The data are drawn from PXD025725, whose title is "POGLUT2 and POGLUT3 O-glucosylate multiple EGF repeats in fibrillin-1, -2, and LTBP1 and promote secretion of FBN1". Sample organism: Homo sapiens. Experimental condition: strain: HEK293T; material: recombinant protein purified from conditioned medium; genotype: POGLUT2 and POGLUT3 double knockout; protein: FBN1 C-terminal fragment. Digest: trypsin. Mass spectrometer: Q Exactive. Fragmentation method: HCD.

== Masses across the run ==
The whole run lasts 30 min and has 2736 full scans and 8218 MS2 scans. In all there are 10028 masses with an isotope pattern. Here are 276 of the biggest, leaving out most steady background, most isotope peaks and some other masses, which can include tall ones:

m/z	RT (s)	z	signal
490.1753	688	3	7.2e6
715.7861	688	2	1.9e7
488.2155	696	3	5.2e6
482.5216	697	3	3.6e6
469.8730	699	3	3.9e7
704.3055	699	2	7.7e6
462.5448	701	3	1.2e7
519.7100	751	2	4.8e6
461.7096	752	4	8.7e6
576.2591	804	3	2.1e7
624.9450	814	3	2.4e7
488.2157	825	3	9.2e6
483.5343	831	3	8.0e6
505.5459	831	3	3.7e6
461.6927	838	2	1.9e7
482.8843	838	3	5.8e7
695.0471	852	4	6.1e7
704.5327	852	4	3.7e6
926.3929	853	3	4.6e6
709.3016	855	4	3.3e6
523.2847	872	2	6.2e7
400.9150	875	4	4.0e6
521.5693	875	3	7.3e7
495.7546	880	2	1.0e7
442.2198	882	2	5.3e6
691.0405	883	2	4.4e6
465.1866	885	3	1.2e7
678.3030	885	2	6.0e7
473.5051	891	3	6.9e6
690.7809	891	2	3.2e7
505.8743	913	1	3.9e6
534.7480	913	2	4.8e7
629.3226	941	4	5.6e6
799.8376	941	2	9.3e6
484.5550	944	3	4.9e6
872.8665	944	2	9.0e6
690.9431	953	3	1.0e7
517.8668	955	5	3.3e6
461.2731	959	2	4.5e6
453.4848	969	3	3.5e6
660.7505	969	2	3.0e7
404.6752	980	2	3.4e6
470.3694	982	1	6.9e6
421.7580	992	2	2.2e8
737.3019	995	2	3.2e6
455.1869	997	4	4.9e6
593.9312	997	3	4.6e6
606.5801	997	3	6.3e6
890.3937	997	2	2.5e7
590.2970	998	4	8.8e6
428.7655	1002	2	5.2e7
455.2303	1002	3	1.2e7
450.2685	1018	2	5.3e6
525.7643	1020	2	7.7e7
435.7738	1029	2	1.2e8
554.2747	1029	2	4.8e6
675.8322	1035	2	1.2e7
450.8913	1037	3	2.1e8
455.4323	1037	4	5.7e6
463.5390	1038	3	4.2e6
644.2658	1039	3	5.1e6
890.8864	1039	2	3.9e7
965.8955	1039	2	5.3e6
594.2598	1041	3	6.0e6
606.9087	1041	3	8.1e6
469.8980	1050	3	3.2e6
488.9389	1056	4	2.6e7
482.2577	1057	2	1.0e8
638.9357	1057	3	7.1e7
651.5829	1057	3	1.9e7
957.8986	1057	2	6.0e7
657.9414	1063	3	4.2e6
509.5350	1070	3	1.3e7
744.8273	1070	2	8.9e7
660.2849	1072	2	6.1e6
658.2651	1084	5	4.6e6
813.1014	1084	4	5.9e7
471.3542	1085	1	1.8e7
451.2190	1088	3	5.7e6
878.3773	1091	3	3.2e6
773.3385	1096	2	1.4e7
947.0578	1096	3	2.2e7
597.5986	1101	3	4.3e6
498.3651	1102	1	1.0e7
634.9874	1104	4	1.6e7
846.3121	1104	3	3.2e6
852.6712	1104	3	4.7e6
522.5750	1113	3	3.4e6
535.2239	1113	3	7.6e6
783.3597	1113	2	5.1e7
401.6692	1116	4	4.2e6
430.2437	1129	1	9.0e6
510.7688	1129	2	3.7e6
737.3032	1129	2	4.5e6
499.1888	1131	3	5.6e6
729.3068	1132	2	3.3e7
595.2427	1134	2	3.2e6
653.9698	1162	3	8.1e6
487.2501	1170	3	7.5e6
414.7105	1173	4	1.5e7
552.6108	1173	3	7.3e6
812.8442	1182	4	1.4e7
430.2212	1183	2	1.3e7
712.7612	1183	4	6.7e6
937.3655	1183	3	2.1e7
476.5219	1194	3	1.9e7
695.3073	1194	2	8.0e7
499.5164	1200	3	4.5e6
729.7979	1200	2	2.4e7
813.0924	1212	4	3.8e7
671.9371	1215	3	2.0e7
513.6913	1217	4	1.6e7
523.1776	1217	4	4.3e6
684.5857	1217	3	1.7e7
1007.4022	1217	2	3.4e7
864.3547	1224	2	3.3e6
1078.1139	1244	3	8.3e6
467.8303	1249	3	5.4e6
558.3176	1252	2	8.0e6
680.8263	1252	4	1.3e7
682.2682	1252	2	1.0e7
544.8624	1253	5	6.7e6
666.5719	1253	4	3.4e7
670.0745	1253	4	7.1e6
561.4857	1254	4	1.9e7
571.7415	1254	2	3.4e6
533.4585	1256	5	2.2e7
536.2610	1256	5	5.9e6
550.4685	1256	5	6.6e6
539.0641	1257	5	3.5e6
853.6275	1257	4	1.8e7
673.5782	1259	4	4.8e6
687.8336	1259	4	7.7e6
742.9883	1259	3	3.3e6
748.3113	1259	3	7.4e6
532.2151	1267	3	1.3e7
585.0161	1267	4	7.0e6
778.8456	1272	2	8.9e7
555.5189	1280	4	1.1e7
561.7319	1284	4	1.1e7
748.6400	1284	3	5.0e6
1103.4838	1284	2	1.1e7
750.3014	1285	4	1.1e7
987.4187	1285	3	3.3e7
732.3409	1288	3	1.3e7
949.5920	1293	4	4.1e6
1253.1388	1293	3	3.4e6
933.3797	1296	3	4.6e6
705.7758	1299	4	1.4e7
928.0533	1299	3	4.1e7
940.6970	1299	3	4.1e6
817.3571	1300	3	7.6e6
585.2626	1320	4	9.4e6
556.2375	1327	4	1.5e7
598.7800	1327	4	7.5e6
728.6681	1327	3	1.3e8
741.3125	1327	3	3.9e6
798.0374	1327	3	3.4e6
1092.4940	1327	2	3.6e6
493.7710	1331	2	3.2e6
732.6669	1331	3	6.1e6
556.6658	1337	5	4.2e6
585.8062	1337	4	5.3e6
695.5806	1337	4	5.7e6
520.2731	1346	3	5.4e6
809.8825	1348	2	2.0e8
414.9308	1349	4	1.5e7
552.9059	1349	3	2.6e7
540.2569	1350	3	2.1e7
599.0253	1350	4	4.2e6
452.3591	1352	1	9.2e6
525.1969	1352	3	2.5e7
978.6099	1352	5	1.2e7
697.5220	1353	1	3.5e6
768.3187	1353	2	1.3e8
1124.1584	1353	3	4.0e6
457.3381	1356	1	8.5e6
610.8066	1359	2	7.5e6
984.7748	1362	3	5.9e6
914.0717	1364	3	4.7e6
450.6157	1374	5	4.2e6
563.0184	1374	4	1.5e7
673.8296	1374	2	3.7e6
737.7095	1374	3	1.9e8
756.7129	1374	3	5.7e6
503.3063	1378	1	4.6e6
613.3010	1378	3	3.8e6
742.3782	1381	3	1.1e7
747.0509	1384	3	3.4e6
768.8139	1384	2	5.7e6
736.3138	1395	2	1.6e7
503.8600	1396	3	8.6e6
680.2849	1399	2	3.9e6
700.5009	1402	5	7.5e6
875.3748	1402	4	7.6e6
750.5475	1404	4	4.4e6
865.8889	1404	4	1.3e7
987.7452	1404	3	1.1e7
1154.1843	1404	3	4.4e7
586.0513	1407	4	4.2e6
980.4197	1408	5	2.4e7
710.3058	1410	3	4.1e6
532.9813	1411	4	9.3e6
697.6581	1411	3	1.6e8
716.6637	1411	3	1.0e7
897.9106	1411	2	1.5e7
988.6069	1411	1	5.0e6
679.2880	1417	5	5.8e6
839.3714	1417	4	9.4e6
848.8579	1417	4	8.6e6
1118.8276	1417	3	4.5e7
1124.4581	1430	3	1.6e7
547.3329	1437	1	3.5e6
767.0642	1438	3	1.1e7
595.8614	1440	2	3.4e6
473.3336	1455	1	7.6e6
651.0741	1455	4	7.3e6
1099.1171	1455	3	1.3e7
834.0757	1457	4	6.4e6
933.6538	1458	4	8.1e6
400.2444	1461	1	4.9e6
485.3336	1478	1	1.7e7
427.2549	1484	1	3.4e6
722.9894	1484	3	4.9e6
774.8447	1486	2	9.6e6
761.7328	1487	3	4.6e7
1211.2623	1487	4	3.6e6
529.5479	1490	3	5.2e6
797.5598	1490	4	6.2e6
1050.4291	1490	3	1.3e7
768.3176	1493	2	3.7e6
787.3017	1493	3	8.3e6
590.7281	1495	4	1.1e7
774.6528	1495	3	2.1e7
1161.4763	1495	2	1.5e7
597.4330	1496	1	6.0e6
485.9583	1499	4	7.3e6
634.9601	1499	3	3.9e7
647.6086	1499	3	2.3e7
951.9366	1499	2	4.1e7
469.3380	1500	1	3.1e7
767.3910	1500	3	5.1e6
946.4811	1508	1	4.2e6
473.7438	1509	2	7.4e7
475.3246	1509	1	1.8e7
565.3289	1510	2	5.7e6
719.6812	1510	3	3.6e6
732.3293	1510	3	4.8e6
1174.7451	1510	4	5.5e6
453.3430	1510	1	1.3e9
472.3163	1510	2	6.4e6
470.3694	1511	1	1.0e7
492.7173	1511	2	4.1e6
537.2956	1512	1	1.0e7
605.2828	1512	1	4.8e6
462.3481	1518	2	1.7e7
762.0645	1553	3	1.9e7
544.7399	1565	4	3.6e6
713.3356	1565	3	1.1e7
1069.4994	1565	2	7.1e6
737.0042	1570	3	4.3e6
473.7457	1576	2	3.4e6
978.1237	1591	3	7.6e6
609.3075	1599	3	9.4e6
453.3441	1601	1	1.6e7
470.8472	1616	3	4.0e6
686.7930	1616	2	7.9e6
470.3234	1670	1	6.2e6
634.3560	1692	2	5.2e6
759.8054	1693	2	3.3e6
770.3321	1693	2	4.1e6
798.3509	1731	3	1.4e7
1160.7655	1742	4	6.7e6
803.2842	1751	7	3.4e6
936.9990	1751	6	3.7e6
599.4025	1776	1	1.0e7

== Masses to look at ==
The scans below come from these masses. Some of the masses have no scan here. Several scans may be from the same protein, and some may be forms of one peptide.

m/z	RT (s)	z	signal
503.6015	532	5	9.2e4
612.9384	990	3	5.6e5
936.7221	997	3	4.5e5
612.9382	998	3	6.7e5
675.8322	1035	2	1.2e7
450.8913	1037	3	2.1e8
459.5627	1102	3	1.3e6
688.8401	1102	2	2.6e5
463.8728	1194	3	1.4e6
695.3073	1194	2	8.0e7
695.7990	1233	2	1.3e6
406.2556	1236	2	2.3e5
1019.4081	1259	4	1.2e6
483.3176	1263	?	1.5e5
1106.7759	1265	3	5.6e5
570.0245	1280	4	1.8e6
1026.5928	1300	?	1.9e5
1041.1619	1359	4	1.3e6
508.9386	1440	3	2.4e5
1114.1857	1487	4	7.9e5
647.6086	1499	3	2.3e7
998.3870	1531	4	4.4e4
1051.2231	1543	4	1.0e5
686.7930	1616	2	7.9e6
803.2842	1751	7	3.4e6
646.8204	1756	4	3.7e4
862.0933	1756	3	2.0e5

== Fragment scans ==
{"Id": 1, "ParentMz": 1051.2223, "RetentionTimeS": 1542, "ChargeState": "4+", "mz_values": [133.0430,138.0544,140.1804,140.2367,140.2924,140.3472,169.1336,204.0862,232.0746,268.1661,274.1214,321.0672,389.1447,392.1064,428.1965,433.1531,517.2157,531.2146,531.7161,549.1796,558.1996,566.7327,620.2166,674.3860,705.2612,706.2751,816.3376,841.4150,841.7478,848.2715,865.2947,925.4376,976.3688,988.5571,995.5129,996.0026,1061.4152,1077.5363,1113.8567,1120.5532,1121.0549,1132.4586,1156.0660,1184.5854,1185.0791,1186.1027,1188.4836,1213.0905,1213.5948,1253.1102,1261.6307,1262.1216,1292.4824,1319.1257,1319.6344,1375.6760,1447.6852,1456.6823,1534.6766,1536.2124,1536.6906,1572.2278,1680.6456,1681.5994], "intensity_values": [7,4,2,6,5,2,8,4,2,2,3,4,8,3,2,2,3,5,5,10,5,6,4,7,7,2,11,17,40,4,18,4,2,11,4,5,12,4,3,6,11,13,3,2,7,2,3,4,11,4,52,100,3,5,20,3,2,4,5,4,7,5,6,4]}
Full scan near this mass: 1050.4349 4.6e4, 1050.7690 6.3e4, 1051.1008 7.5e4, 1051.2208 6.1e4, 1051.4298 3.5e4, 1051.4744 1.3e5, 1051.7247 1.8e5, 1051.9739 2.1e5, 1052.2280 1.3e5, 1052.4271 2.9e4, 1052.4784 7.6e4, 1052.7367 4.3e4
Call: C[Carbamidomethyl]PDGQFC[Carbamidomethyl]PVAC[Carbamidomethyl]C[Carbamidomethyl]LDPGGASYSC[Carbamidomethyl]C[Carbamidomethyl]RPLLDKWPTTLSR [high, 90%]
From: Progranulin (GRN, P28799)
Explained peaks: a1 = 133.0430; PVA internal = 268.1661; AC[Carbamidomethyl]C[Carbamidomethyl] internal = 392.1064; C[Carbamidomethyl]PVA internal = 428.1965; C[Carbamidomethyl]C[Carbamidomethyl]LD internal = 549.1796; b5 = 558.1996; y6 = 674.3860; b6 = 705.2612; y22 3+ = 841.4150; y22 3+ M+1 = 841.7478; b7-NH3 = 848.2715; b7 = 865.2947; y8 = 988.5571; y16 2+ = 995.5129; b9 = 1061.4152; y18 2+ = 1120.5532; y18 2+ M+1 = 1121.0549; b10 = 1132.4586; y19 2+ = 1156.0660; y20 2+ = 1184.5854; y21 2+ = 1213.0905; y21 2+ M+1 = 1213.5948; y22-NH3 2+ = 1253.1102; y22 2+ = 1261.6307; y22 2+ M+1 = 1262.1216; b11 = 1292.4824; y23 2+ = 1319.1257; y24 2+ = 1375.6760; b14 = 1680.6456

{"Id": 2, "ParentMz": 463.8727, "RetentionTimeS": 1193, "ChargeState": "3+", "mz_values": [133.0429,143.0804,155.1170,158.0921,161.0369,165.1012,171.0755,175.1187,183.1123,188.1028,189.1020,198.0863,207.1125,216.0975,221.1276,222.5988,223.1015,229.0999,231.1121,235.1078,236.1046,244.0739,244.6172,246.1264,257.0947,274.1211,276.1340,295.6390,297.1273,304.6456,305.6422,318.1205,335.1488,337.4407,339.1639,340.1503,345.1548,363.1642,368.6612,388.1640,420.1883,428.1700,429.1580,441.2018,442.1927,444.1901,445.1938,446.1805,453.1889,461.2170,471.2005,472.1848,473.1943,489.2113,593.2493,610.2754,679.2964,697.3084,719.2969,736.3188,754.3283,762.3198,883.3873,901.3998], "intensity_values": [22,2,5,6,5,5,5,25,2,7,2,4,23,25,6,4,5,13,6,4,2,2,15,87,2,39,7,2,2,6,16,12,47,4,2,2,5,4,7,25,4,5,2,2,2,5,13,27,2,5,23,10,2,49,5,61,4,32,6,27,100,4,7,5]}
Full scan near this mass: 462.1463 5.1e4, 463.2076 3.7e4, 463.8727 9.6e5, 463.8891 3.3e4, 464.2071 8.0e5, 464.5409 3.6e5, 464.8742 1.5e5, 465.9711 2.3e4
Call: C[Carbamidomethyl]INTFGSFQC[Carbamidomethyl]R [very high, 99%]
From: Fibrillin-1 (FBN1, P35555)
Explained peaks: a1 = 133.0429; y1-NH3 = 158.0921; y1 = 175.1187; NT-CO internal = 188.1028; NT-H2O internal = 198.0863; SF-CO internal = 207.1125; NT internal = 216.0975; SF internal = 235.1078; a2 = 246.1264; b2 = 274.1211; FQ internal = 276.1340; y4-NH3 2+ = 297.1273; y4 2+ = 305.6422; y2-NH3 = 318.1205; y2 = 335.1488; y5-H2O 2+ = 340.1503; NTF-H2O internal = 345.1548; NTF internal = 363.1642; y6-H2O 2+ = 368.6612; b3 = 388.1640; NTFG internal = 420.1883; y7-H2O 2+ = 442.1927; y3-H2O = 445.1938; y3-NH3 = 446.1805; a4 = 461.2170; b4-H2O = 471.2005; b4-NH3 = 472.1848; b4 = 489.2113; y4-NH3 = 593.2493; y4 = 610.2754; y5-H2O = 679.2964; y5 = 697.3084; y6-H2O = 736.3188; y6 = 754.3283; b7-H2O = 762.3198; y7-H2O = 883.3873; y7 = 901.3998

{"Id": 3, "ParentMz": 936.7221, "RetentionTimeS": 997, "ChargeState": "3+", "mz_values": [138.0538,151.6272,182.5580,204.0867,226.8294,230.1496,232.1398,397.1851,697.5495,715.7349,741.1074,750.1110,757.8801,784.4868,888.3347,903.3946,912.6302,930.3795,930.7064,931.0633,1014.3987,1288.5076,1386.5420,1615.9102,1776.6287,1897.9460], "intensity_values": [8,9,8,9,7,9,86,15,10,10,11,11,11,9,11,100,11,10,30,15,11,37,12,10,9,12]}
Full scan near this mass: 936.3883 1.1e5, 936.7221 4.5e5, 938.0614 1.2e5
Call: unassigned

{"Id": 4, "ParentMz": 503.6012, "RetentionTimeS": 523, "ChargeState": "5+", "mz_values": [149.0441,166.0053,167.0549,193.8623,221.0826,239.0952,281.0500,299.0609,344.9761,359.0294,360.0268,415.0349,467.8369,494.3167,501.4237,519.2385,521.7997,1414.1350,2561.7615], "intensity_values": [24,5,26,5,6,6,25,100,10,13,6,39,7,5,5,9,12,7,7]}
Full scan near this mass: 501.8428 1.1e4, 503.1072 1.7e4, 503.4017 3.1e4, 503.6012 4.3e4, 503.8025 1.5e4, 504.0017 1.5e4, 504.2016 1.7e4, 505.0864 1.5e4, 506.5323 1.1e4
Call: no reliable match

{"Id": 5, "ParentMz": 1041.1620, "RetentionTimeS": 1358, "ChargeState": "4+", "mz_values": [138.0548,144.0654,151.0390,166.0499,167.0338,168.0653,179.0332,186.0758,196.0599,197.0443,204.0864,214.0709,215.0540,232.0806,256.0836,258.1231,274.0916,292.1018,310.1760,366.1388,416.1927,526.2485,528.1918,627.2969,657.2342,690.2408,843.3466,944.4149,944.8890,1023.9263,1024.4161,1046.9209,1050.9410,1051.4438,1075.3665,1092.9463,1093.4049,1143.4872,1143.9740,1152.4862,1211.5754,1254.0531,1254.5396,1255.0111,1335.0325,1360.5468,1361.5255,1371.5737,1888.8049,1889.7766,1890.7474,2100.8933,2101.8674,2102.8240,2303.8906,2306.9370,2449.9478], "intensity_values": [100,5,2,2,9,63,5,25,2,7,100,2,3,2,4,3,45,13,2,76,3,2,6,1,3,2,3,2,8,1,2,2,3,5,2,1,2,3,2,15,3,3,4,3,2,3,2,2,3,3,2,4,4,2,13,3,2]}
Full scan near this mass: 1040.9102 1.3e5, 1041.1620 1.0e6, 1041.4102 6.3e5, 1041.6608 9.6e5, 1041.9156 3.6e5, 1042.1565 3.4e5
Call: AWGTPC[Carbamidomethyl]EMC[Carbamidomethyl]PAVNTSEYK plus an N-glycan near 2061 Da; its composition is open [high, 90%]
From: Fibrillin-1 (FBN1, P35555)
Explained peaks: oxonium HexNAc fragment = 138.0548; oxonium HexNAc fragment = 144.0654; oxonium HexNAc-2H2O = 168.0653; oxonium HexNAc-H2O = 186.0758; oxonium HexNAc = 204.0864; b2 = 258.1231; y2 = 310.1760; oxonium HexHexNAc = 366.1388; b4 = 416.1927; y4 = 526.2485; oxonium Hex2HexNAc = 528.1918; y5 = 627.2969; y14 2+ = 843.3466; Y0 2+ = 1050.9410; Y0 2+ M+1 = 1051.4438; Y1 2+ = 1152.4862; b12 = 1360.5468; Y0 = 2100.8933

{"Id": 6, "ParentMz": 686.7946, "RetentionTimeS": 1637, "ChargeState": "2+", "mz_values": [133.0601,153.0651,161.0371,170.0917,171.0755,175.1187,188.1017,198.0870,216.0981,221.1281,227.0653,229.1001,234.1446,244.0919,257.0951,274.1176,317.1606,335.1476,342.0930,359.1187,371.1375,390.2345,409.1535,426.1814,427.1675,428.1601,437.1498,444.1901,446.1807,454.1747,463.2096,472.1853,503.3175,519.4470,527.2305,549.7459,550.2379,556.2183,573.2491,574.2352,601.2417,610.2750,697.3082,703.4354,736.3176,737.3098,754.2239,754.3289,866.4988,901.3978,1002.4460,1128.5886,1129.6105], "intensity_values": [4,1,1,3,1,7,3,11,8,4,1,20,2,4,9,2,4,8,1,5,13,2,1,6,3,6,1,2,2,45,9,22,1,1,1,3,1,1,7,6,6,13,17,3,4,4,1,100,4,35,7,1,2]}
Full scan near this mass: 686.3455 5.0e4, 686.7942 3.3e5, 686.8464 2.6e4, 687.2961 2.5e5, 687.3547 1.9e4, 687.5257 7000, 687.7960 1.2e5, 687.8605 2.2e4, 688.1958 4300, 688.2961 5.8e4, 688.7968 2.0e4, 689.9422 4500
Compared with scan 2, the neutral mass is about 17.02 Da lighter. Shared peaks include that scan's y1, y2, y4, y5, y6 and y7. Moved by the same mass: that scan's b3 to 371.1375, b4 to 472.1853.
Call: C[Carbamidomethyl]IN[Ammonia-loss]TFGSFQC[Carbamidomethyl]R [moderate, 75%]
From: Fibrillin-1 (FBN1, P35555), if the peptide is right
Explained peaks: y1 = 175.1187; y2 = 335.1476; b3 = 371.1375; a4 = 444.1901; y3-NH3 = 446.1807; b4-H2O = 454.1747; y3 = 463.2096; b4 = 472.1853; y9 2+ = 550.2379; b5-H2O = 601.2417; y4 = 610.2750; y5 = 697.3082; y6-H2O = 736.3176; y6-NH3 = 737.3098; y6 = 754.3289; y7 = 901.3978; y8 = 1002.4460

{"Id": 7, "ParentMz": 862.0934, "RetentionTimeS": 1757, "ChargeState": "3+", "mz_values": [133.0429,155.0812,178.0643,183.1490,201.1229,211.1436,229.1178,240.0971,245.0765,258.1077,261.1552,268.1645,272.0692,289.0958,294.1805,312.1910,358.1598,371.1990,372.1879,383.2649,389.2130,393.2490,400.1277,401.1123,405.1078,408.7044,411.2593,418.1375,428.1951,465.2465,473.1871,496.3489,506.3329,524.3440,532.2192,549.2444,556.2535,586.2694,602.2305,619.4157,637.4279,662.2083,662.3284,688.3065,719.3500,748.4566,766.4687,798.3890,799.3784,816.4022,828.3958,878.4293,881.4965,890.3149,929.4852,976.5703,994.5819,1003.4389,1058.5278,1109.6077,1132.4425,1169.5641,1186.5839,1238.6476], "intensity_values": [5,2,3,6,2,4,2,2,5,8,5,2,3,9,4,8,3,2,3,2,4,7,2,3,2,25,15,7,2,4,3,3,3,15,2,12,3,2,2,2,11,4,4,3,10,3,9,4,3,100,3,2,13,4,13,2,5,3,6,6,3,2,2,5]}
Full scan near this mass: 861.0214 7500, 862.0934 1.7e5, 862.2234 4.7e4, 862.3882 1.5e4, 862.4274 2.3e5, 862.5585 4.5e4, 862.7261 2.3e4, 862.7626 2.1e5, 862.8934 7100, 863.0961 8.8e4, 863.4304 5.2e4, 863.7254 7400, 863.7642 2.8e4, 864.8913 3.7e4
Call: PITVILEDIDEC[Carbamidomethyl]QELPGLC[Carbamidomethyl]QGGK [very high, 99%]
From: Fibrillin-1 (FBN1, P35555)
Explained peaks: immonium C(cam) = 133.0429; PG internal = 155.0812; a2 = 183.1490; TV internal = 201.1229; b2 = 211.1436; DI internal = 229.1178; QE-H2O internal = 240.0971; ED internal = 245.0765; QE internal = 258.1077; y3 = 261.1552; LPG internal = 268.1645; C[Carbamidomethyl]Q internal = 289.0958; b3-H2O = 294.1805; b3 = 312.1910; LED internal = 358.1598; y4-NH3 = 372.1879; a4 = 383.2649; y4 = 389.2130; b4-H2O = 393.2490; EC[Carbamidomethyl]Q-H2O internal = 400.1277; DEC[Carbamidomethyl] internal = 405.1078; y8 2+ = 408.7044; b4 = 411.2593; EC[Carbamidomethyl]Q internal = 418.1375; PGLC[Carbamidomethyl] internal = 428.1951; y9 2+ = 465.2465; EDID internal = 473.1871; a5 = 496.3489; b5-H2O = 506.3329; b5 = 524.3440; y5-NH3 = 532.2192; y5 = 549.2444; PGLC[Carbamidomethyl]Q internal = 556.2535; b6-H2O = 619.4157; b6 = 637.4279; y6 = 662.3284; y7 = 719.3500; b7-H2O = 748.4566; b7 = 766.4687; y8-NH3 = 799.3784; y8 = 816.4022; b8 = 881.4965; y9 = 929.4852; b9-H2O = 976.5703; b9 = 994.5819; y10 = 1058.5278; b10 = 1109.6077; y11-NH3 = 1169.5641; y11 = 1186.5839; b11 = 1238.6476

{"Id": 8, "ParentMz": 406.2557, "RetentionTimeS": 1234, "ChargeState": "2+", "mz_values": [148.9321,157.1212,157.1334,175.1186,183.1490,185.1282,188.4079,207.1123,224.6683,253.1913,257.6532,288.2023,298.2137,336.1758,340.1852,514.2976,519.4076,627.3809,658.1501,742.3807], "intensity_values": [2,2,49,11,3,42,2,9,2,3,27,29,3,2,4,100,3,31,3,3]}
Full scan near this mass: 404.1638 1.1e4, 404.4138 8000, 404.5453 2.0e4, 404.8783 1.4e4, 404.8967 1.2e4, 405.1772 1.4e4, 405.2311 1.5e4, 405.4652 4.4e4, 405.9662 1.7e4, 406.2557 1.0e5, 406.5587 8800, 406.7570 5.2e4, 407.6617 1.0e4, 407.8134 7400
Call: ALLPELR [high, 90%]
From: DnaJ homolog subfamily C member 10 (DNAJC10, Q8IXB1) (or a close relative)
Explained peaks: a2 = 157.1334; y1 = 175.1186; b2 = 185.1282; y4 2+ = 257.6532; y2 = 288.2023; b3 = 298.2137; LPE internal = 340.1852; y4 = 514.2976; y5 = 627.3809

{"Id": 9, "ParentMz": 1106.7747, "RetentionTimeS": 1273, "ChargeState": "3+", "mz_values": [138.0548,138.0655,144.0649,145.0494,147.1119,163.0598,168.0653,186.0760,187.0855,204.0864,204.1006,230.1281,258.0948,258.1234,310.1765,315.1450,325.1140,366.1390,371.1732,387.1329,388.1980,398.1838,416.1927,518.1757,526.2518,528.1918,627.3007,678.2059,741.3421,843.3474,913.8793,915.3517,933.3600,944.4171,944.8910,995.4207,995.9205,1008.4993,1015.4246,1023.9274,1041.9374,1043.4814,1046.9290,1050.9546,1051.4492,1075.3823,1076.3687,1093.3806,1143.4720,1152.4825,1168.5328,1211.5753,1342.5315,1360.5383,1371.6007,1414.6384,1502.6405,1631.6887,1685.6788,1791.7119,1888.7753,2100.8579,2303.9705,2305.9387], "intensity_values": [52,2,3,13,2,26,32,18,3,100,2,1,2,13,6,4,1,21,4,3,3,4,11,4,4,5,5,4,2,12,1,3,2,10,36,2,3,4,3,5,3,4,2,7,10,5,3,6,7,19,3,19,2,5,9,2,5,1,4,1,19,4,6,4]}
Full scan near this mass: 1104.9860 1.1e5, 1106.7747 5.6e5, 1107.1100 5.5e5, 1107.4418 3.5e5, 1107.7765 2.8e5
Call: AWGTPC[Carbamidomethyl]EMC[Carbamidomethyl]PAVN[Glycan:HexNAc2Hex5]TSEYK with an M+1 precursor [high, 90%]
From: Fibrillin-1 (FBN1, P35555)
Explained peaks: oxonium HexNAc fragment = 138.0548; oxonium HexNAc fragment = 144.0649; y1 = 147.1119; oxonium HexNAc-2H2O = 168.0653; oxonium HexNAc-H2O = 186.0760; oxonium HexNAc = 204.0864; a2 = 230.1281; b2 = 258.1234; y2 = 310.1765; b3 = 315.1450; oxonium HexHexNAc = 366.1390; y6 2+ = 371.1732; PC[Carbamidomethyl]E internal = 387.1329; a4 = 388.1980; b4-H2O = 398.1838; b4 = 416.1927; PC[Carbamidomethyl]EM internal = 518.1757; y4 = 526.2518; oxonium Hex2HexNAc = 528.1918; y5 = 627.3007; PC[Carbamidomethyl]EMC[Carbamidomethyl] internal = 678.2059; y6 = 741.3421; y14 2+ = 843.3474; y16-NH3 2+ = 913.8793; b8-H2O = 915.3517; b8 = 933.3600; y9 = 1008.4993; y17 2+ = 1015.4246; Y0 2+ = 1050.9546; Y0 2+ M+1 = 1051.4492; b9-H2O = 1075.3823; b9 = 1093.3806; Y1 2+ = 1152.4825; y10 = 1168.5328; b12-H2O = 1342.5315; b12 = 1360.5383; y14 = 1685.6788; b16 = 1791.7119; Y0 = 2100.8579; Y1 = 2303.9705

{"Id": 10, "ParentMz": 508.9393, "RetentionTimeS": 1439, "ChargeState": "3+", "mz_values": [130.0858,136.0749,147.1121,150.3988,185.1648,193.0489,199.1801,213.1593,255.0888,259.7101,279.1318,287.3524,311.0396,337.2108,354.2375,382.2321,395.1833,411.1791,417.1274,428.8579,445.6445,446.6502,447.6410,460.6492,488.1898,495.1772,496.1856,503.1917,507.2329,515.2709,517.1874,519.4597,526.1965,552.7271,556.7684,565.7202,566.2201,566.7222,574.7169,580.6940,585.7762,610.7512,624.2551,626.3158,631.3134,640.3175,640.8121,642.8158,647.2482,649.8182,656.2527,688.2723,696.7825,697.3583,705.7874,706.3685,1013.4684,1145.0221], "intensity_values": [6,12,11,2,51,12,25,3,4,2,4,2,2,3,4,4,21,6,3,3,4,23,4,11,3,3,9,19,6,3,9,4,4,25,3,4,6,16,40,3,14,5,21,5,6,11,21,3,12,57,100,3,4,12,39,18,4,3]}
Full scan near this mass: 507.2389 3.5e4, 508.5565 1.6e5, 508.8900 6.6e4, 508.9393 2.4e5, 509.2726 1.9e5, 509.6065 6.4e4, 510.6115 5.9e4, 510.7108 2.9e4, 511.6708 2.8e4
Call: unknown

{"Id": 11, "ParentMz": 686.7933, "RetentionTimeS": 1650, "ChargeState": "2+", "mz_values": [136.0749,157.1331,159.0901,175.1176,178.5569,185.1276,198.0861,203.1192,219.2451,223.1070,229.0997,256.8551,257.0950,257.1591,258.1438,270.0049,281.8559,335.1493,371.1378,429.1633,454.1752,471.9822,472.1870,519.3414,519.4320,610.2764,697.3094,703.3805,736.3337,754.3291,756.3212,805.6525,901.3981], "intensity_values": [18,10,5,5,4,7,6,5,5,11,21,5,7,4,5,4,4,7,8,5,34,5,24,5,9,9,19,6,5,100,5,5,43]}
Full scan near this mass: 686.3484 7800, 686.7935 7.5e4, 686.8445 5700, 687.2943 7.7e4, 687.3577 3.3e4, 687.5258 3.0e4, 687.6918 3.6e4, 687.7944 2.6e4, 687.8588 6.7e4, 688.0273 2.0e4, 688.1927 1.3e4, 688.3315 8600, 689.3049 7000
Compared with scan 2, the neutral mass is about 17.02 Da lighter. The peaks in common include scan 2's y1, y2, y4, y5, y6 and y7. Shifted by that mass: that scan's b2 to 257.0950, b3 to 371.1378, b4 to 472.1870.
Call: C[Pyro-carbamidomethyl]INTFGSFQC[Carbamidomethyl]R [moderate, 75%]
From: Fibrillin-1 (FBN1, P35555), if the peptide is right
Explained peaks: y1 = 175.1176; a2 = 229.0997; b2 = 257.0950; y2 = 335.1493; b3 = 371.1378; b4-H2O = 454.1752; b4 = 472.1870; y4 = 610.2764; y5 = 697.3094; y6 = 754.3291; y7 = 901.3981

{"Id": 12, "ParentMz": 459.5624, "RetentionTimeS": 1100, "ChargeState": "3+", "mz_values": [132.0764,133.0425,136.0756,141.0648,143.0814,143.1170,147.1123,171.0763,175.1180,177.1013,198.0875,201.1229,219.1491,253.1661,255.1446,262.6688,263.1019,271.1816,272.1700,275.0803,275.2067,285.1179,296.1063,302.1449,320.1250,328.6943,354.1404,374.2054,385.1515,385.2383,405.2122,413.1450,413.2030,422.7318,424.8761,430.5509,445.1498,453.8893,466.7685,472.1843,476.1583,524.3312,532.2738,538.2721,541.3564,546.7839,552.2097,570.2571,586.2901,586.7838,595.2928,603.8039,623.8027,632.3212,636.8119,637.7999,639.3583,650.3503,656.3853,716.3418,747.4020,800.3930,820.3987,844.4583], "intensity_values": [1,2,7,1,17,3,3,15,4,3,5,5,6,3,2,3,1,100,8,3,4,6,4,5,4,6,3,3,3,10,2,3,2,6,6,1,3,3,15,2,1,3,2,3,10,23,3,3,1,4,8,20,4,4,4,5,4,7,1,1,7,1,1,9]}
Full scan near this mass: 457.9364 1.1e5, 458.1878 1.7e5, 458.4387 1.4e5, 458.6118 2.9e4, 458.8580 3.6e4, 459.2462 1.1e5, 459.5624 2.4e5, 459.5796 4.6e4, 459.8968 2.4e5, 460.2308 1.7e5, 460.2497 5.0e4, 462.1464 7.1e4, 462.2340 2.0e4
Call: [Delta:H(2)C(2)]-SGNC[Carbamidomethyl]YLDIRPR [high, 85%]
From: Fibrillin-1 (FBN1, P35555)
Explained peaks: immonium C(cam) = 133.0425; immonium Y = 136.0756; a2 = 143.0814; b2 = 171.0763; y1 = 175.1180; y2-NH3 = 255.1446; y4-NH3 2+ = 262.6688; y4 2+ = 271.1816; y2 = 272.1700; NC[Carbamidomethyl] internal = 275.0803; b3 = 285.1179; y5 2+ = 328.6943; y6 2+ = 385.2383; b4 = 445.1498; p-NH3 3+ = 453.8893; y7 2+ = 466.7685; y4-NH3 = 524.3312; y8-NH3 2+ = 538.2721; y4 = 541.3564; y8 2+ = 546.7839; C[Carbamidomethyl]YLD internal = 552.2097; y9-NH3 2+ = 595.2928; y9 2+ = 603.8039; y10-NH3 2+ = 623.8027; y10 2+ = 632.3212; y5-NH3 = 639.3583; y5 = 656.3853

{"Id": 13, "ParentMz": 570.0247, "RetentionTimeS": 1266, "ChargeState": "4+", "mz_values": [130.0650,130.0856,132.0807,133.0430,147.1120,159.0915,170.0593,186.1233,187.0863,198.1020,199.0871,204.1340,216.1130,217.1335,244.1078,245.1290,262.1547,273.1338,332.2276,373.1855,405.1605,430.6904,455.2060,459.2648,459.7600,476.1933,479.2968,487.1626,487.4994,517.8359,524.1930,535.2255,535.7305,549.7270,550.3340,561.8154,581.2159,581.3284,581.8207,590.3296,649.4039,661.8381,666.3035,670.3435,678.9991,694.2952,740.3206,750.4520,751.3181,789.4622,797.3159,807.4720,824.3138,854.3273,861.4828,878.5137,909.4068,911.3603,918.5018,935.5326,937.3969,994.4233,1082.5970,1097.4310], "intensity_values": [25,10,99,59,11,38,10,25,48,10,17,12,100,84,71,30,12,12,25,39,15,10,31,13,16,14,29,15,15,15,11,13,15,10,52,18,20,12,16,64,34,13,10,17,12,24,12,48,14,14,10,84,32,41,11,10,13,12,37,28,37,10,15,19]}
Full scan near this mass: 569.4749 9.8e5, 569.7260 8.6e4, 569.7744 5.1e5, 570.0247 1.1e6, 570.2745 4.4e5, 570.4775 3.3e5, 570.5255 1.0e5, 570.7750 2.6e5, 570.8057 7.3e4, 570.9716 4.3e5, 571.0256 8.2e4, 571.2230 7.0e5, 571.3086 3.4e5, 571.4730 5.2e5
Call: none found

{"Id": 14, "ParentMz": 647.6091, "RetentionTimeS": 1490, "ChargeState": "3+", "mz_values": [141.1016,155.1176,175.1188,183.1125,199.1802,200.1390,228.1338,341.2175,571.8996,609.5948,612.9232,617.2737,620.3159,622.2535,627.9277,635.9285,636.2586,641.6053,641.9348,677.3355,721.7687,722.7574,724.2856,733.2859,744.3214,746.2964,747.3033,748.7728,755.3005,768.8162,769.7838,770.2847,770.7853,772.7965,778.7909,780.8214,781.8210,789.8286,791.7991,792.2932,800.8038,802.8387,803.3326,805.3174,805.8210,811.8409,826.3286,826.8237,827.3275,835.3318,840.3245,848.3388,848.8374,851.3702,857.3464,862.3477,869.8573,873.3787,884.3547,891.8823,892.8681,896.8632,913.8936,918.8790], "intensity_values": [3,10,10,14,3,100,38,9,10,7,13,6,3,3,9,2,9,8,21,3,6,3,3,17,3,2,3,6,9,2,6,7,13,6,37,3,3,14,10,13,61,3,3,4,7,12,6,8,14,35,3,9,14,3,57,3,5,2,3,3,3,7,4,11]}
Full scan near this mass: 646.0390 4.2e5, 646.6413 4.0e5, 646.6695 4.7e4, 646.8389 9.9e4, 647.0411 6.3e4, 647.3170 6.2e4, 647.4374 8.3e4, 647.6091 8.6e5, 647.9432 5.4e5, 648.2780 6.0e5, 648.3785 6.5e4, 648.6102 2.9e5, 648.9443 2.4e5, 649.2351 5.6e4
Call: IMLFTNEDNPHGNDSAK with a calcium ion in place of two protons (+37.947 Da) (unlocalised) [very low, 30%]
From: X-ray repair cross-complementing protein 6 (XRCC6, P12956), if the peptide is right
Explained peaks: y2-H2O = 200.1390; p-H2O 3+ = 641.6053; p-NH3 3+ = 641.9348; y14 2+ = 792.2932; y15-NH3 2+ = 840.3245; y15 2+ = 848.8374; b15 2+ = 862.3477

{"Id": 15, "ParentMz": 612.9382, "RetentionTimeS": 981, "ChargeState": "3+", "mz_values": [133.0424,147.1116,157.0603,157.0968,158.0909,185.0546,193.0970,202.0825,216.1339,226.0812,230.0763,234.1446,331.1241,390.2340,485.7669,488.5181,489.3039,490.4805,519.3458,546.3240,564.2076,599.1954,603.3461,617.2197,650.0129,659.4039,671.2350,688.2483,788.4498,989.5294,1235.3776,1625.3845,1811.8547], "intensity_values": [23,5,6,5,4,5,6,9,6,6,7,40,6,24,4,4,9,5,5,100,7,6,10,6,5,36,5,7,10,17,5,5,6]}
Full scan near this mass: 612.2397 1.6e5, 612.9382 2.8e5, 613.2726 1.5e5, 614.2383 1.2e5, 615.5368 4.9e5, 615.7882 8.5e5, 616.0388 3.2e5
Call: [Carbamidomethyl]-GDNGDTAC[Carbamidomethyl]SNEIGVGVSK [moderate, 65%]
From: Fibrillin-1 (FBN1, P35555), if the peptide is right
Explained peaks: immonium C(cam) = 133.0424; y1 = 147.1116; GV internal = 157.0968; a2 = 202.0825; y2-H2O = 216.1339; b2 = 230.0763; y2 = 234.1446; SNE internal = 331.1241; y4 = 390.2340; y5 = 489.3039; y6 = 546.3240; b6-H2O = 599.1954; b6 = 617.2197; y7 = 659.4039; b7-NH3 = 671.2350; b7 = 688.2483; y8 = 788.4498; y10 = 989.5294

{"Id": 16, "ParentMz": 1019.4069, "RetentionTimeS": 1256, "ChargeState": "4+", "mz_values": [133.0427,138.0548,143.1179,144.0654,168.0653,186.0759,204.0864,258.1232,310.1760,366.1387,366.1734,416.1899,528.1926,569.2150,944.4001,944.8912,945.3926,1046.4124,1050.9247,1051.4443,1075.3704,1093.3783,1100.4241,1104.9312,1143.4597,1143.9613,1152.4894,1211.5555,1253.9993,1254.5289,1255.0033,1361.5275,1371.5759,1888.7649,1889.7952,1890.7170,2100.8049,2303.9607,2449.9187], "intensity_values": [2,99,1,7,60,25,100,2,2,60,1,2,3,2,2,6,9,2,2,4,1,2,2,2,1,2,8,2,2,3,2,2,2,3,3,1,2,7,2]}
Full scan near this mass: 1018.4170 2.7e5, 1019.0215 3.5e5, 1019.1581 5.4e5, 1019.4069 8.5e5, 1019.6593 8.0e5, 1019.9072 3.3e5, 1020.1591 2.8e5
Call: AWGTPC[Carbamidomethyl]EMC[Carbamidomethyl]PAVNTSEYK plus an N-glycan near 1972 Da; its composition is open, taking the precursor as the M+2 isotope peak [high, 90%]
From: Fibrillin-1 (FBN1, P35555)
Explained peaks: immonium C(cam) = 133.0427; oxonium HexNAc fragment = 138.0548; oxonium HexNAc fragment = 144.0654; oxonium HexNAc-2H2O = 168.0653; oxonium HexNAc-H2O = 186.0759; oxonium HexNAc = 204.0864; b2 = 258.1232; y2 = 310.1760; oxonium HexHexNAc = 366.1387; b4 = 416.1899; oxonium Hex2HexNAc = 528.1926; Y4 3+ = 944.4001; Y0 2+ = 1050.9247; b9-H2O = 1075.3704; b9 = 1093.3783; Y1 2+ = 1152.4894; Y2 2+ = 1253.9993; Y1 = 2303.9607

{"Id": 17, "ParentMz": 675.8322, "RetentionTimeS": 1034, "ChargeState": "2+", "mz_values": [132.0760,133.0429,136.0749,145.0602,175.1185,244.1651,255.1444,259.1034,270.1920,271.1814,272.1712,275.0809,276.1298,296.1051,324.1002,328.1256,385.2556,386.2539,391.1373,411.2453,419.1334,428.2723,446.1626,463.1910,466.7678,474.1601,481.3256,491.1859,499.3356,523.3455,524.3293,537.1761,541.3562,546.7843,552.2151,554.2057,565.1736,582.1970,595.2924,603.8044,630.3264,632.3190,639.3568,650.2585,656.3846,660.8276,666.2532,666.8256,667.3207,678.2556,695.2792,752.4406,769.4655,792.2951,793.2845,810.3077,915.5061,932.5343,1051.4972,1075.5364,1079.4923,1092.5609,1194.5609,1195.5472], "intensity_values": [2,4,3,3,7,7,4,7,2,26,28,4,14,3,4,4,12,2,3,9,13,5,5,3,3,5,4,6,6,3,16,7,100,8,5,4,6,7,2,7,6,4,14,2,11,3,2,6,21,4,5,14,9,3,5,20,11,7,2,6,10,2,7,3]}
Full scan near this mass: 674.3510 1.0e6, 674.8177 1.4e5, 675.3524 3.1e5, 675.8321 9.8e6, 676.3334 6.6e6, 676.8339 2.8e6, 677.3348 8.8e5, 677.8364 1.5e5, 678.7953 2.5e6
Relative to scan 12, the neutral mass is about 26.02 Da lighter. Recurring here: scan 12's y1, y2, y4, y5, y7 2+, y8 2+, y9 2+ and y10 2+. Moved by the same mass: scan 12's b2 to 145.0602, b3 to 259.1034, b4 to 419.1334.
Call: SGNC[Carbamidomethyl]YLDIRPR [very high, 99%]
From: Fibrillin-1 (FBN1, P35555)
Explained peaks: immonium C(cam) = 133.0429; immonium Y = 136.0749; b2 = 145.0602; y1 = 175.1185; y2-NH3 = 255.1444; b3 = 259.1034; IR internal = 270.1920; y2 = 272.1712; NC[Carbamidomethyl] internal = 275.0809; C[Carbamidomethyl]Y-CO internal = 296.1051; C[Carbamidomethyl]Y internal = 324.1002; a4 = 391.1373; y3-NH3 = 411.2453; b4 = 419.1334; y3 = 428.2723; y7 2+ = 466.7678; y4-H2O = 523.3455; y4-NH3 = 524.3293; y4 = 541.3562; y8 2+ = 546.7843; C[Carbamidomethyl]YLD internal = 552.2151; a5 = 554.2057; b5-NH3 = 565.1736; b5 = 582.1970; y9-NH3 2+ = 595.2924; y9 2+ = 603.8044; y10 2+ = 632.3190; y5-NH3 = 639.3568; y5 = 656.3846; p-H2O 2+ = 666.8256; p-NH3 2+ = 667.3207; b6-NH3 = 678.2556; b6 = 695.2792; y6-NH3 = 752.4406; y6 = 769.4655; b7-H2O = 792.2951; b7-NH3 = 793.2845; b7 = 810.3077; y7-NH3 = 915.5061; y7 = 932.5343; a9 = 1051.4972; y8-NH3 = 1075.5364; b9 = 1079.4923; y8 = 1092.5609

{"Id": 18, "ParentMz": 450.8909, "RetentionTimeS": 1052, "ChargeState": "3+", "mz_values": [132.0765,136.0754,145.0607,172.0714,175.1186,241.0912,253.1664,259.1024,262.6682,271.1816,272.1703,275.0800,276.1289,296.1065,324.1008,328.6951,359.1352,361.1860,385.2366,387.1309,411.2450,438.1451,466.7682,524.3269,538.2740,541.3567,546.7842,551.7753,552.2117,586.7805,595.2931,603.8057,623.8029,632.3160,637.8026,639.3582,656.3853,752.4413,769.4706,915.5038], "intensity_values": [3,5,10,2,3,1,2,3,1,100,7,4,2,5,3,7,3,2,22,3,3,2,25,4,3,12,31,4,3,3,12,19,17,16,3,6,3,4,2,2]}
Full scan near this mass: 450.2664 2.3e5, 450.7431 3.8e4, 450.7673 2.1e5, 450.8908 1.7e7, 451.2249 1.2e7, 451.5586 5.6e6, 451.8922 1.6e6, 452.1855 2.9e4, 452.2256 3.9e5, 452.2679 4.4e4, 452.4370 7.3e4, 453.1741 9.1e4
Same neutral mass as scan 17, in a different charge state and at about the same time. The peaks in common include scan 17's y2, y4, y5, y6, y7 2+, y8 2+, y9 2+ and y10 2+.
Call: SGNC[Carbamidomethyl]YLDIRPR [very high, 99%]
From: Fibrillin-1 (FBN1, P35555)
Explained peaks: immonium Y = 136.0754; b2 = 145.0607; GN internal = 172.0714; y1 = 175.1186; b3-H2O = 241.0912; b3 = 259.1024; y4-NH3 2+ = 262.6682; y4 2+ = 271.1816; y2 = 272.1703; NC[Carbamidomethyl] internal = 275.0800; C[Carbamidomethyl]Y-CO internal = 296.1065; C[Carbamidomethyl]Y internal = 324.1008; y5 2+ = 328.6951; y6 2+ = 385.2366; y3-NH3 = 411.2450; NC[Carbamidomethyl]Y internal = 438.1451; y7 2+ = 466.7682; y4-NH3 = 524.3269; y8-NH3 2+ = 538.2740; y4 = 541.3567; y8 2+ = 546.7842; C[Carbamidomethyl]YLD internal = 552.2117; y9-NH3 2+ = 595.2931; y9 2+ = 603.8057; y10-NH3 2+ = 623.8029; y10 2+ = 632.3160; y5-NH3 = 639.3582; y5 = 656.3853; y6-NH3 = 752.4413; y6 = 769.4706; y7-NH3 = 915.5038

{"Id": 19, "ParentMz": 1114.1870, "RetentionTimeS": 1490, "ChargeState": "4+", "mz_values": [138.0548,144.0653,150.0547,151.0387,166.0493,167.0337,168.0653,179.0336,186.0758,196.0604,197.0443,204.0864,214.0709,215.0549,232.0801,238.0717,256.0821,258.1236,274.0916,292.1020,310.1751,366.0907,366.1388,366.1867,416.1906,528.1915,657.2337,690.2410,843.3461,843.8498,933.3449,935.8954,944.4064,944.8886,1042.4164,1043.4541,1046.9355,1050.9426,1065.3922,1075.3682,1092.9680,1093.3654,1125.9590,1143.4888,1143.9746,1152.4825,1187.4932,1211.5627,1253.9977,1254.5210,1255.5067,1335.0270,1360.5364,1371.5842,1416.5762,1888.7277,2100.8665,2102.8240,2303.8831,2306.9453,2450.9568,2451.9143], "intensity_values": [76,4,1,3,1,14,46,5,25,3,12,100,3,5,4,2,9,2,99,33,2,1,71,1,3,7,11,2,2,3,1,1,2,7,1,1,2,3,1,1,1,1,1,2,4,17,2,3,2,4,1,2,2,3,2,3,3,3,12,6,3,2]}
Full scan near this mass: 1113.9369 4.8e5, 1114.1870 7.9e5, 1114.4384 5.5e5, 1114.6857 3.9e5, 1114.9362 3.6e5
Call: AWGTPC[Carbamidomethyl]EMC[Carbamidomethyl]PAVNTSEYK with an N-glycan of about 2353 Da, composition not settled [high, 90%]
From: Fibrillin-1 (FBN1, P35555)
Explained peaks: oxonium HexNAc fragment = 138.0548; oxonium HexNAc fragment = 144.0653; oxonium HexNAc-2H2O = 168.0653; oxonium HexNAc-H2O = 186.0758; oxonium HexNAc = 204.0864; b2 = 258.1236; y2 = 310.1751; oxonium HexHexNAc = 366.1388; b4 = 416.1906; oxonium Hex2HexNAc = 528.1915; y14 2+ = 843.3461; y14 2+ M+1 = 843.8498; b8 = 933.3449; Y0 2+ = 1050.9426; b9-H2O = 1075.3682; Y1 2+ = 1152.4825; Y3 2+ = 1335.0270; b12 = 1360.5364; Y0 = 2100.8665

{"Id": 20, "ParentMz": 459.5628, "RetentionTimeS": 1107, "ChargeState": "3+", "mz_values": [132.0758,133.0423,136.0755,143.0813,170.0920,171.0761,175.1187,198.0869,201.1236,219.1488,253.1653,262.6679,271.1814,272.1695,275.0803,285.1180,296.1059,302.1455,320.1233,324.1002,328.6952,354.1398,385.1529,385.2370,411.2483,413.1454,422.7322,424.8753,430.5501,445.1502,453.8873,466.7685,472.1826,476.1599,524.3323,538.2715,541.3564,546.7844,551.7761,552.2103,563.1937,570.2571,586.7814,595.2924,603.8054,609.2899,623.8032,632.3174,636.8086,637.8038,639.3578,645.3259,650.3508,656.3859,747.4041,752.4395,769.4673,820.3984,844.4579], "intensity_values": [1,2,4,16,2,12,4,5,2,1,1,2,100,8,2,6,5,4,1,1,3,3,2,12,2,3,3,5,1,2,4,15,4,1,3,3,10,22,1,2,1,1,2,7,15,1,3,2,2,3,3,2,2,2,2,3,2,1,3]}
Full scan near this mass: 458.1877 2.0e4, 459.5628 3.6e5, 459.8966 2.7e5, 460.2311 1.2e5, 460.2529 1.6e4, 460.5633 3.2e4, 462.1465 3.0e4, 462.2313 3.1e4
Same precursor as scan 12 and at about the same time. Recurring here: scan 12's y4 2+, y5, y5 2+, y6 2+, y7 2+, y8 2+, y9 2+ and y10 2+.
Call: [Delta:H(2)C(2)]-SGNC[Carbamidomethyl]YLDIRPR [high, 85%]
From: Fibrillin-1 (FBN1, P35555)
Explained peaks: immonium C(cam) = 133.0423; immonium Y = 136.0755; a2 = 143.0813; b2 = 171.0761; y1 = 175.1187; y4-NH3 2+ = 262.6679; y4 2+ = 271.1814; y2 = 272.1695; NC[Carbamidomethyl] internal = 275.0803; b3 = 285.1180; C[Carbamidomethyl]Y-CO internal = 296.1059; C[Carbamidomethyl]Y internal = 324.1002; y5 2+ = 328.6952; y6 2+ = 385.2370; y3-NH3 = 411.2483; b4 = 445.1502; p-NH3 3+ = 453.8873; y7 2+ = 466.7685; y4-NH3 = 524.3323; y8-NH3 2+ = 538.2715; y4 = 541.3564; y8 2+ = 546.7844; C[Carbamidomethyl]YLD internal = 552.2103; y9-NH3 2+ = 595.2924; y9 2+ = 603.8054; y10-NH3 2+ = 623.8032; y10 2+ = 632.3174; y5-NH3 = 639.3578; y5 = 656.3859; y6-NH3 = 752.4395; y6 = 769.4673

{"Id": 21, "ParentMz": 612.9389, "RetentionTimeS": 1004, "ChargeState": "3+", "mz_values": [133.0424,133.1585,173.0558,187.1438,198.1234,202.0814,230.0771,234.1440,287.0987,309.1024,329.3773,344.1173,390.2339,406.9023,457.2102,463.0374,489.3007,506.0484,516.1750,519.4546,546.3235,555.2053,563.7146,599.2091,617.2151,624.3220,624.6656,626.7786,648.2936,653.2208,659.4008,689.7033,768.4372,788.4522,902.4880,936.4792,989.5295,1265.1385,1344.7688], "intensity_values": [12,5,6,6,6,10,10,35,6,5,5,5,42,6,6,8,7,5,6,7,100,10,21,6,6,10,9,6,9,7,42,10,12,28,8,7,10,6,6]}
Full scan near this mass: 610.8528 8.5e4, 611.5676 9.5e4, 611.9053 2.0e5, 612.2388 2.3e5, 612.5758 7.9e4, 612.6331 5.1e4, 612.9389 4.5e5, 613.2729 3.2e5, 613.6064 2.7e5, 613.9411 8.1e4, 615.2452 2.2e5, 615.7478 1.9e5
Call: [Carbamidomethyl]-GDNGDTAC[Carbamidomethyl]SNEIGVGVSK [low, 60%]; alternatively GDNGD[Carbamidomethyl]TAC[Carbamidomethyl]SNEIGVGVSK [very low, 5%]
Localization is not certain.
From: Fibrillin-1 (FBN1, P35555), if the peptide is right
Explained peaks, assuming the first: immonium C(cam) = 133.0424; GD internal = 173.0558; a2 = 202.0814; b2 = 230.0771; y2 = 234.1440; DNG internal = 287.0987; b3 = 344.1173; y4 = 390.2339; y5 = 489.3007; b5 = 516.1750; y6 = 546.3235; b6-H2O = 599.2091; b6 = 617.2151; y7 = 659.4008; y8 = 788.4522; y9 = 902.4880; y10 = 989.5295

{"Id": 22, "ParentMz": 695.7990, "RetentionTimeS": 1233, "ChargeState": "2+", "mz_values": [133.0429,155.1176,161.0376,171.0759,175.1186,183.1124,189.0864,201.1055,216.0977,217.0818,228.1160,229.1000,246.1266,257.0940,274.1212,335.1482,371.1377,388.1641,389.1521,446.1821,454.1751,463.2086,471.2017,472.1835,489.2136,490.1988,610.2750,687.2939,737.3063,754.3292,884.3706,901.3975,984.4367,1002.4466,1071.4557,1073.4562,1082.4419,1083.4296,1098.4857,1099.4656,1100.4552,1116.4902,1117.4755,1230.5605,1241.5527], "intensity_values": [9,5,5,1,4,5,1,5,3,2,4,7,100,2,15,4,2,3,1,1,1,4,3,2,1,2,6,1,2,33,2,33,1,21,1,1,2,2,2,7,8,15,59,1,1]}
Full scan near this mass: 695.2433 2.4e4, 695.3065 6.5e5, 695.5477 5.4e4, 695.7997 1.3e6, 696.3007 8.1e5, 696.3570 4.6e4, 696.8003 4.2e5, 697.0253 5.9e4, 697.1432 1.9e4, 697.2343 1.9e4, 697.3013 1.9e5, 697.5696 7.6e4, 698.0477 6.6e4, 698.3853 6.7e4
Against scan 2, this peptide measures about 0.99 Da heavier. The peaks in common include that scan's b2, y1, y2, y4, y6 and y7. Shifted by that mass: scan 2's b3 to 389.1521, b4 to 490.1988.
Call: C[Carbamidomethyl]IN[Deamidated]TFGSFQC[Carbamidomethyl]R [high, 85%]; alternatively C[Carbamidomethyl]INTFGSFQC[Carbamidomethyl]R with an M+1 precursor [very low, 15%]
The 1 Da shift has two readings: isotope or deamidation.
From: Fibrillin-1 (FBN1, P35555)
Explained peaks, assuming the first: a1 = 133.0429; y1 = 175.1186; N[Deamidated]T-CO internal = 189.0864; N[Deamidated]T internal = 217.0818; a2 = 246.1266; b2 = 274.1212; y2 = 335.1482; b3-H2O = 371.1377; b3 = 389.1521; y3-NH3 = 446.1821; y3 = 463.2086; b4-H2O = 472.1835; b4 = 490.1988; y4 = 610.2750; p-NH3 2+ = 687.2939; y6-NH3 = 737.3063; y6 = 754.3292; y7-NH3 = 884.3706; y7 = 901.3975; y8-H2O = 984.4367; y8 = 1002.4466; y9-H2O = 1099.4656; y9-NH3 = 1100.4552; y9 = 1117.4755; y10 = 1230.5605

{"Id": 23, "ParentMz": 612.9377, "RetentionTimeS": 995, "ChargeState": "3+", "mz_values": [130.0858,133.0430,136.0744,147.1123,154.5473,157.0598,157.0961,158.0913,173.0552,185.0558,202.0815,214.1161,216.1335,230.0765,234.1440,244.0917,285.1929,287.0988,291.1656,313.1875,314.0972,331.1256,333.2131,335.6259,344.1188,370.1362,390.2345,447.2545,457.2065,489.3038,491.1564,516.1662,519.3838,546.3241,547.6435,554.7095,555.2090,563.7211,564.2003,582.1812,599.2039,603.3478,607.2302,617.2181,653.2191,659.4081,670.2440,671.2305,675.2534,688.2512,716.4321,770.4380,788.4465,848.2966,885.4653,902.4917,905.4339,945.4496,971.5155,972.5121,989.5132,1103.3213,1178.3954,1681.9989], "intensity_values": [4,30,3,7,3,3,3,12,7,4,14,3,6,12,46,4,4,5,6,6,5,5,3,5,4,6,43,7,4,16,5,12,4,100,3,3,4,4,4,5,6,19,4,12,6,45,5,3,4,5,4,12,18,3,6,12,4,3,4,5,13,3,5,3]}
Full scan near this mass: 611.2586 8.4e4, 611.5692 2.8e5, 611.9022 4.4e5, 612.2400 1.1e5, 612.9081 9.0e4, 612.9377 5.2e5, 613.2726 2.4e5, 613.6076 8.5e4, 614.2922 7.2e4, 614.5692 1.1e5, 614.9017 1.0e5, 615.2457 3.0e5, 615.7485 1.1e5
Call: [Carbamidomethyl]-GDNGDTAC[Carbamidomethyl]SNEIGVGVSK [low, 55%]; alternatively GDNGD[Carbamidomethyl]TAC[Carbamidomethyl]SNEIGVGVSK [very low, 15%]
Localization is not certain.
From: Fibrillin-1 (FBN1, P35555), if the peptide is right
Explained peaks, assuming the first: y1-NH3 = 130.0858; immonium C(cam) = 133.0430; y1 = 147.1123; GV internal = 157.0961; GD internal = 173.0552; a2 = 202.0815; GVG internal = 214.1161; y2-H2O = 216.1335; b2 = 230.0765; y2 = 234.1440; NE internal = 244.0917; DNG internal = 287.0988; GVGV internal = 313.1875; SNE internal = 331.1256; y3 = 333.2131; b3 = 344.1188; y4 = 390.2345; y5 = 489.3038; C[Carbamidomethyl]SNE internal = 491.1564; b5 = 516.1662; y6 = 546.3241; b6-H2O = 599.2039; b6 = 617.2181; y7 = 659.4081; b7-H2O = 670.2440; b7-NH3 = 671.2305; b7 = 688.2512; y8-H2O = 770.4380; y8 = 788.4465; y9-NH3 = 885.4653; y9 = 902.4917; y10-H2O = 971.5155; y10 = 989.5132; b11 = 1178.3954

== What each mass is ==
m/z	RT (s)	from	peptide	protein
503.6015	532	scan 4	unknown	-
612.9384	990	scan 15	[Carbamidomethyl]-GDNGDTAC[Carbamidomethyl]SNEIGVGVSK (uncertain)	FBN1, if the peptide is right
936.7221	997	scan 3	unknown	-
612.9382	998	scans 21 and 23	[Carbamidomethyl]-GDNGDTAC[Carbamidomethyl]SNEIGVGVSK (uncertain)	FBN1, if the peptide is right
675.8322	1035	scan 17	SGNC[Carbamidomethyl]YLDIRPR	FBN1
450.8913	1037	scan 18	SGNC[Carbamidomethyl]YLDIRPR	FBN1
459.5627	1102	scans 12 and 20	[Delta:H(2)C(2)]-SGNC[Carbamidomethyl]YLDIRPR	FBN1
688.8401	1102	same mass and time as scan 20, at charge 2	[Delta:H(2)C(2)]-SGNC[Carbamidomethyl]YLDIRPR	FBN1
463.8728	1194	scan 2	C[Carbamidomethyl]INTFGSFQC[Carbamidomethyl]R	FBN1
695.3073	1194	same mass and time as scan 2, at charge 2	C[Carbamidomethyl]INTFGSFQC[Carbamidomethyl]R	FBN1
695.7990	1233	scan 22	C[Carbamidomethyl]IN[Deamidated]TFGSFQC[Carbamidomethyl]R	FBN1
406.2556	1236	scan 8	ALLPELR	DNAJC10 (or a close relative)
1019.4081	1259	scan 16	AWGTPC[Carbamidomethyl]EMC[Carbamidomethyl]PAVNTSEYK, glycosylated (about 1972 Da of glycan, composition uncertain), taking the precursor as the M+2 isotope peak	FBN1
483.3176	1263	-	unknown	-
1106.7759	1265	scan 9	AWGTPC[Carbamidomethyl]EMC[Carbamidomethyl]PAVN[Glycan:HexNAc2Hex5]TSEYK with an M+1 precursor	FBN1
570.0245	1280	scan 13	unknown	-
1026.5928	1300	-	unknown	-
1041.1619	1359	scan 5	AWGTPC[Carbamidomethyl]EMC[Carbamidomethyl]PAVNTSEYK carrying about 2061 Da of N-glycan of unsettled composition	FBN1
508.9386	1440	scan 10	unknown	-
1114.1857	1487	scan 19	AWGTPC[Carbamidomethyl]EMC[Carbamidomethyl]PAVNTSEYK, glycosylated (about 2353 Da of glycan, composition uncertain)	FBN1
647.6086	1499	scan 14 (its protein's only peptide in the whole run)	IMLFTNEDNPHGNDSAK, carrying a calcium ion in place of two protons (+37.947 Da) at an undetermined site (only a guess)	XRCC6, if the peptide is right (rests on one peptide)
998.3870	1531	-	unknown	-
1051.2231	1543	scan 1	C[Carbamidomethyl]PDGQFC[Carbamidomethyl]PVAC[Carbamidomethyl]C[Carbamidomethyl]LDPGGASYSC[Carbamidomethyl]C[Carbamidomethyl]RPLLDKWPTTLSR	GRN
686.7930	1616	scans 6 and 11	C[Carbamidomethyl]IN[Ammonia-loss]TFGSFQC[Carbamidomethyl]R (uncertain)	FBN1, if the peptide is right
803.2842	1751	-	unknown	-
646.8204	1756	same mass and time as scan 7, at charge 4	PITVILEDIDEC[Carbamidomethyl]QELPGLC[Carbamidomethyl]QGGK	FBN1
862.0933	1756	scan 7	PITVILEDIDEC[Carbamidomethyl]QELPGLC[Carbamidomethyl]QGGK	FBN1

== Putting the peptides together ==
- Scans 2, 5, 7, 9, 12, 16, 17, 18, 19, 20 and 22: 4 peptides of Fibrillin-1 (FBN1, P35555). These scans cover residues 1531-1541, 1569-1586 and 1599-1632 of its 2871 residues. Scans 6, 11, 15, 21 and 23 may belong here too.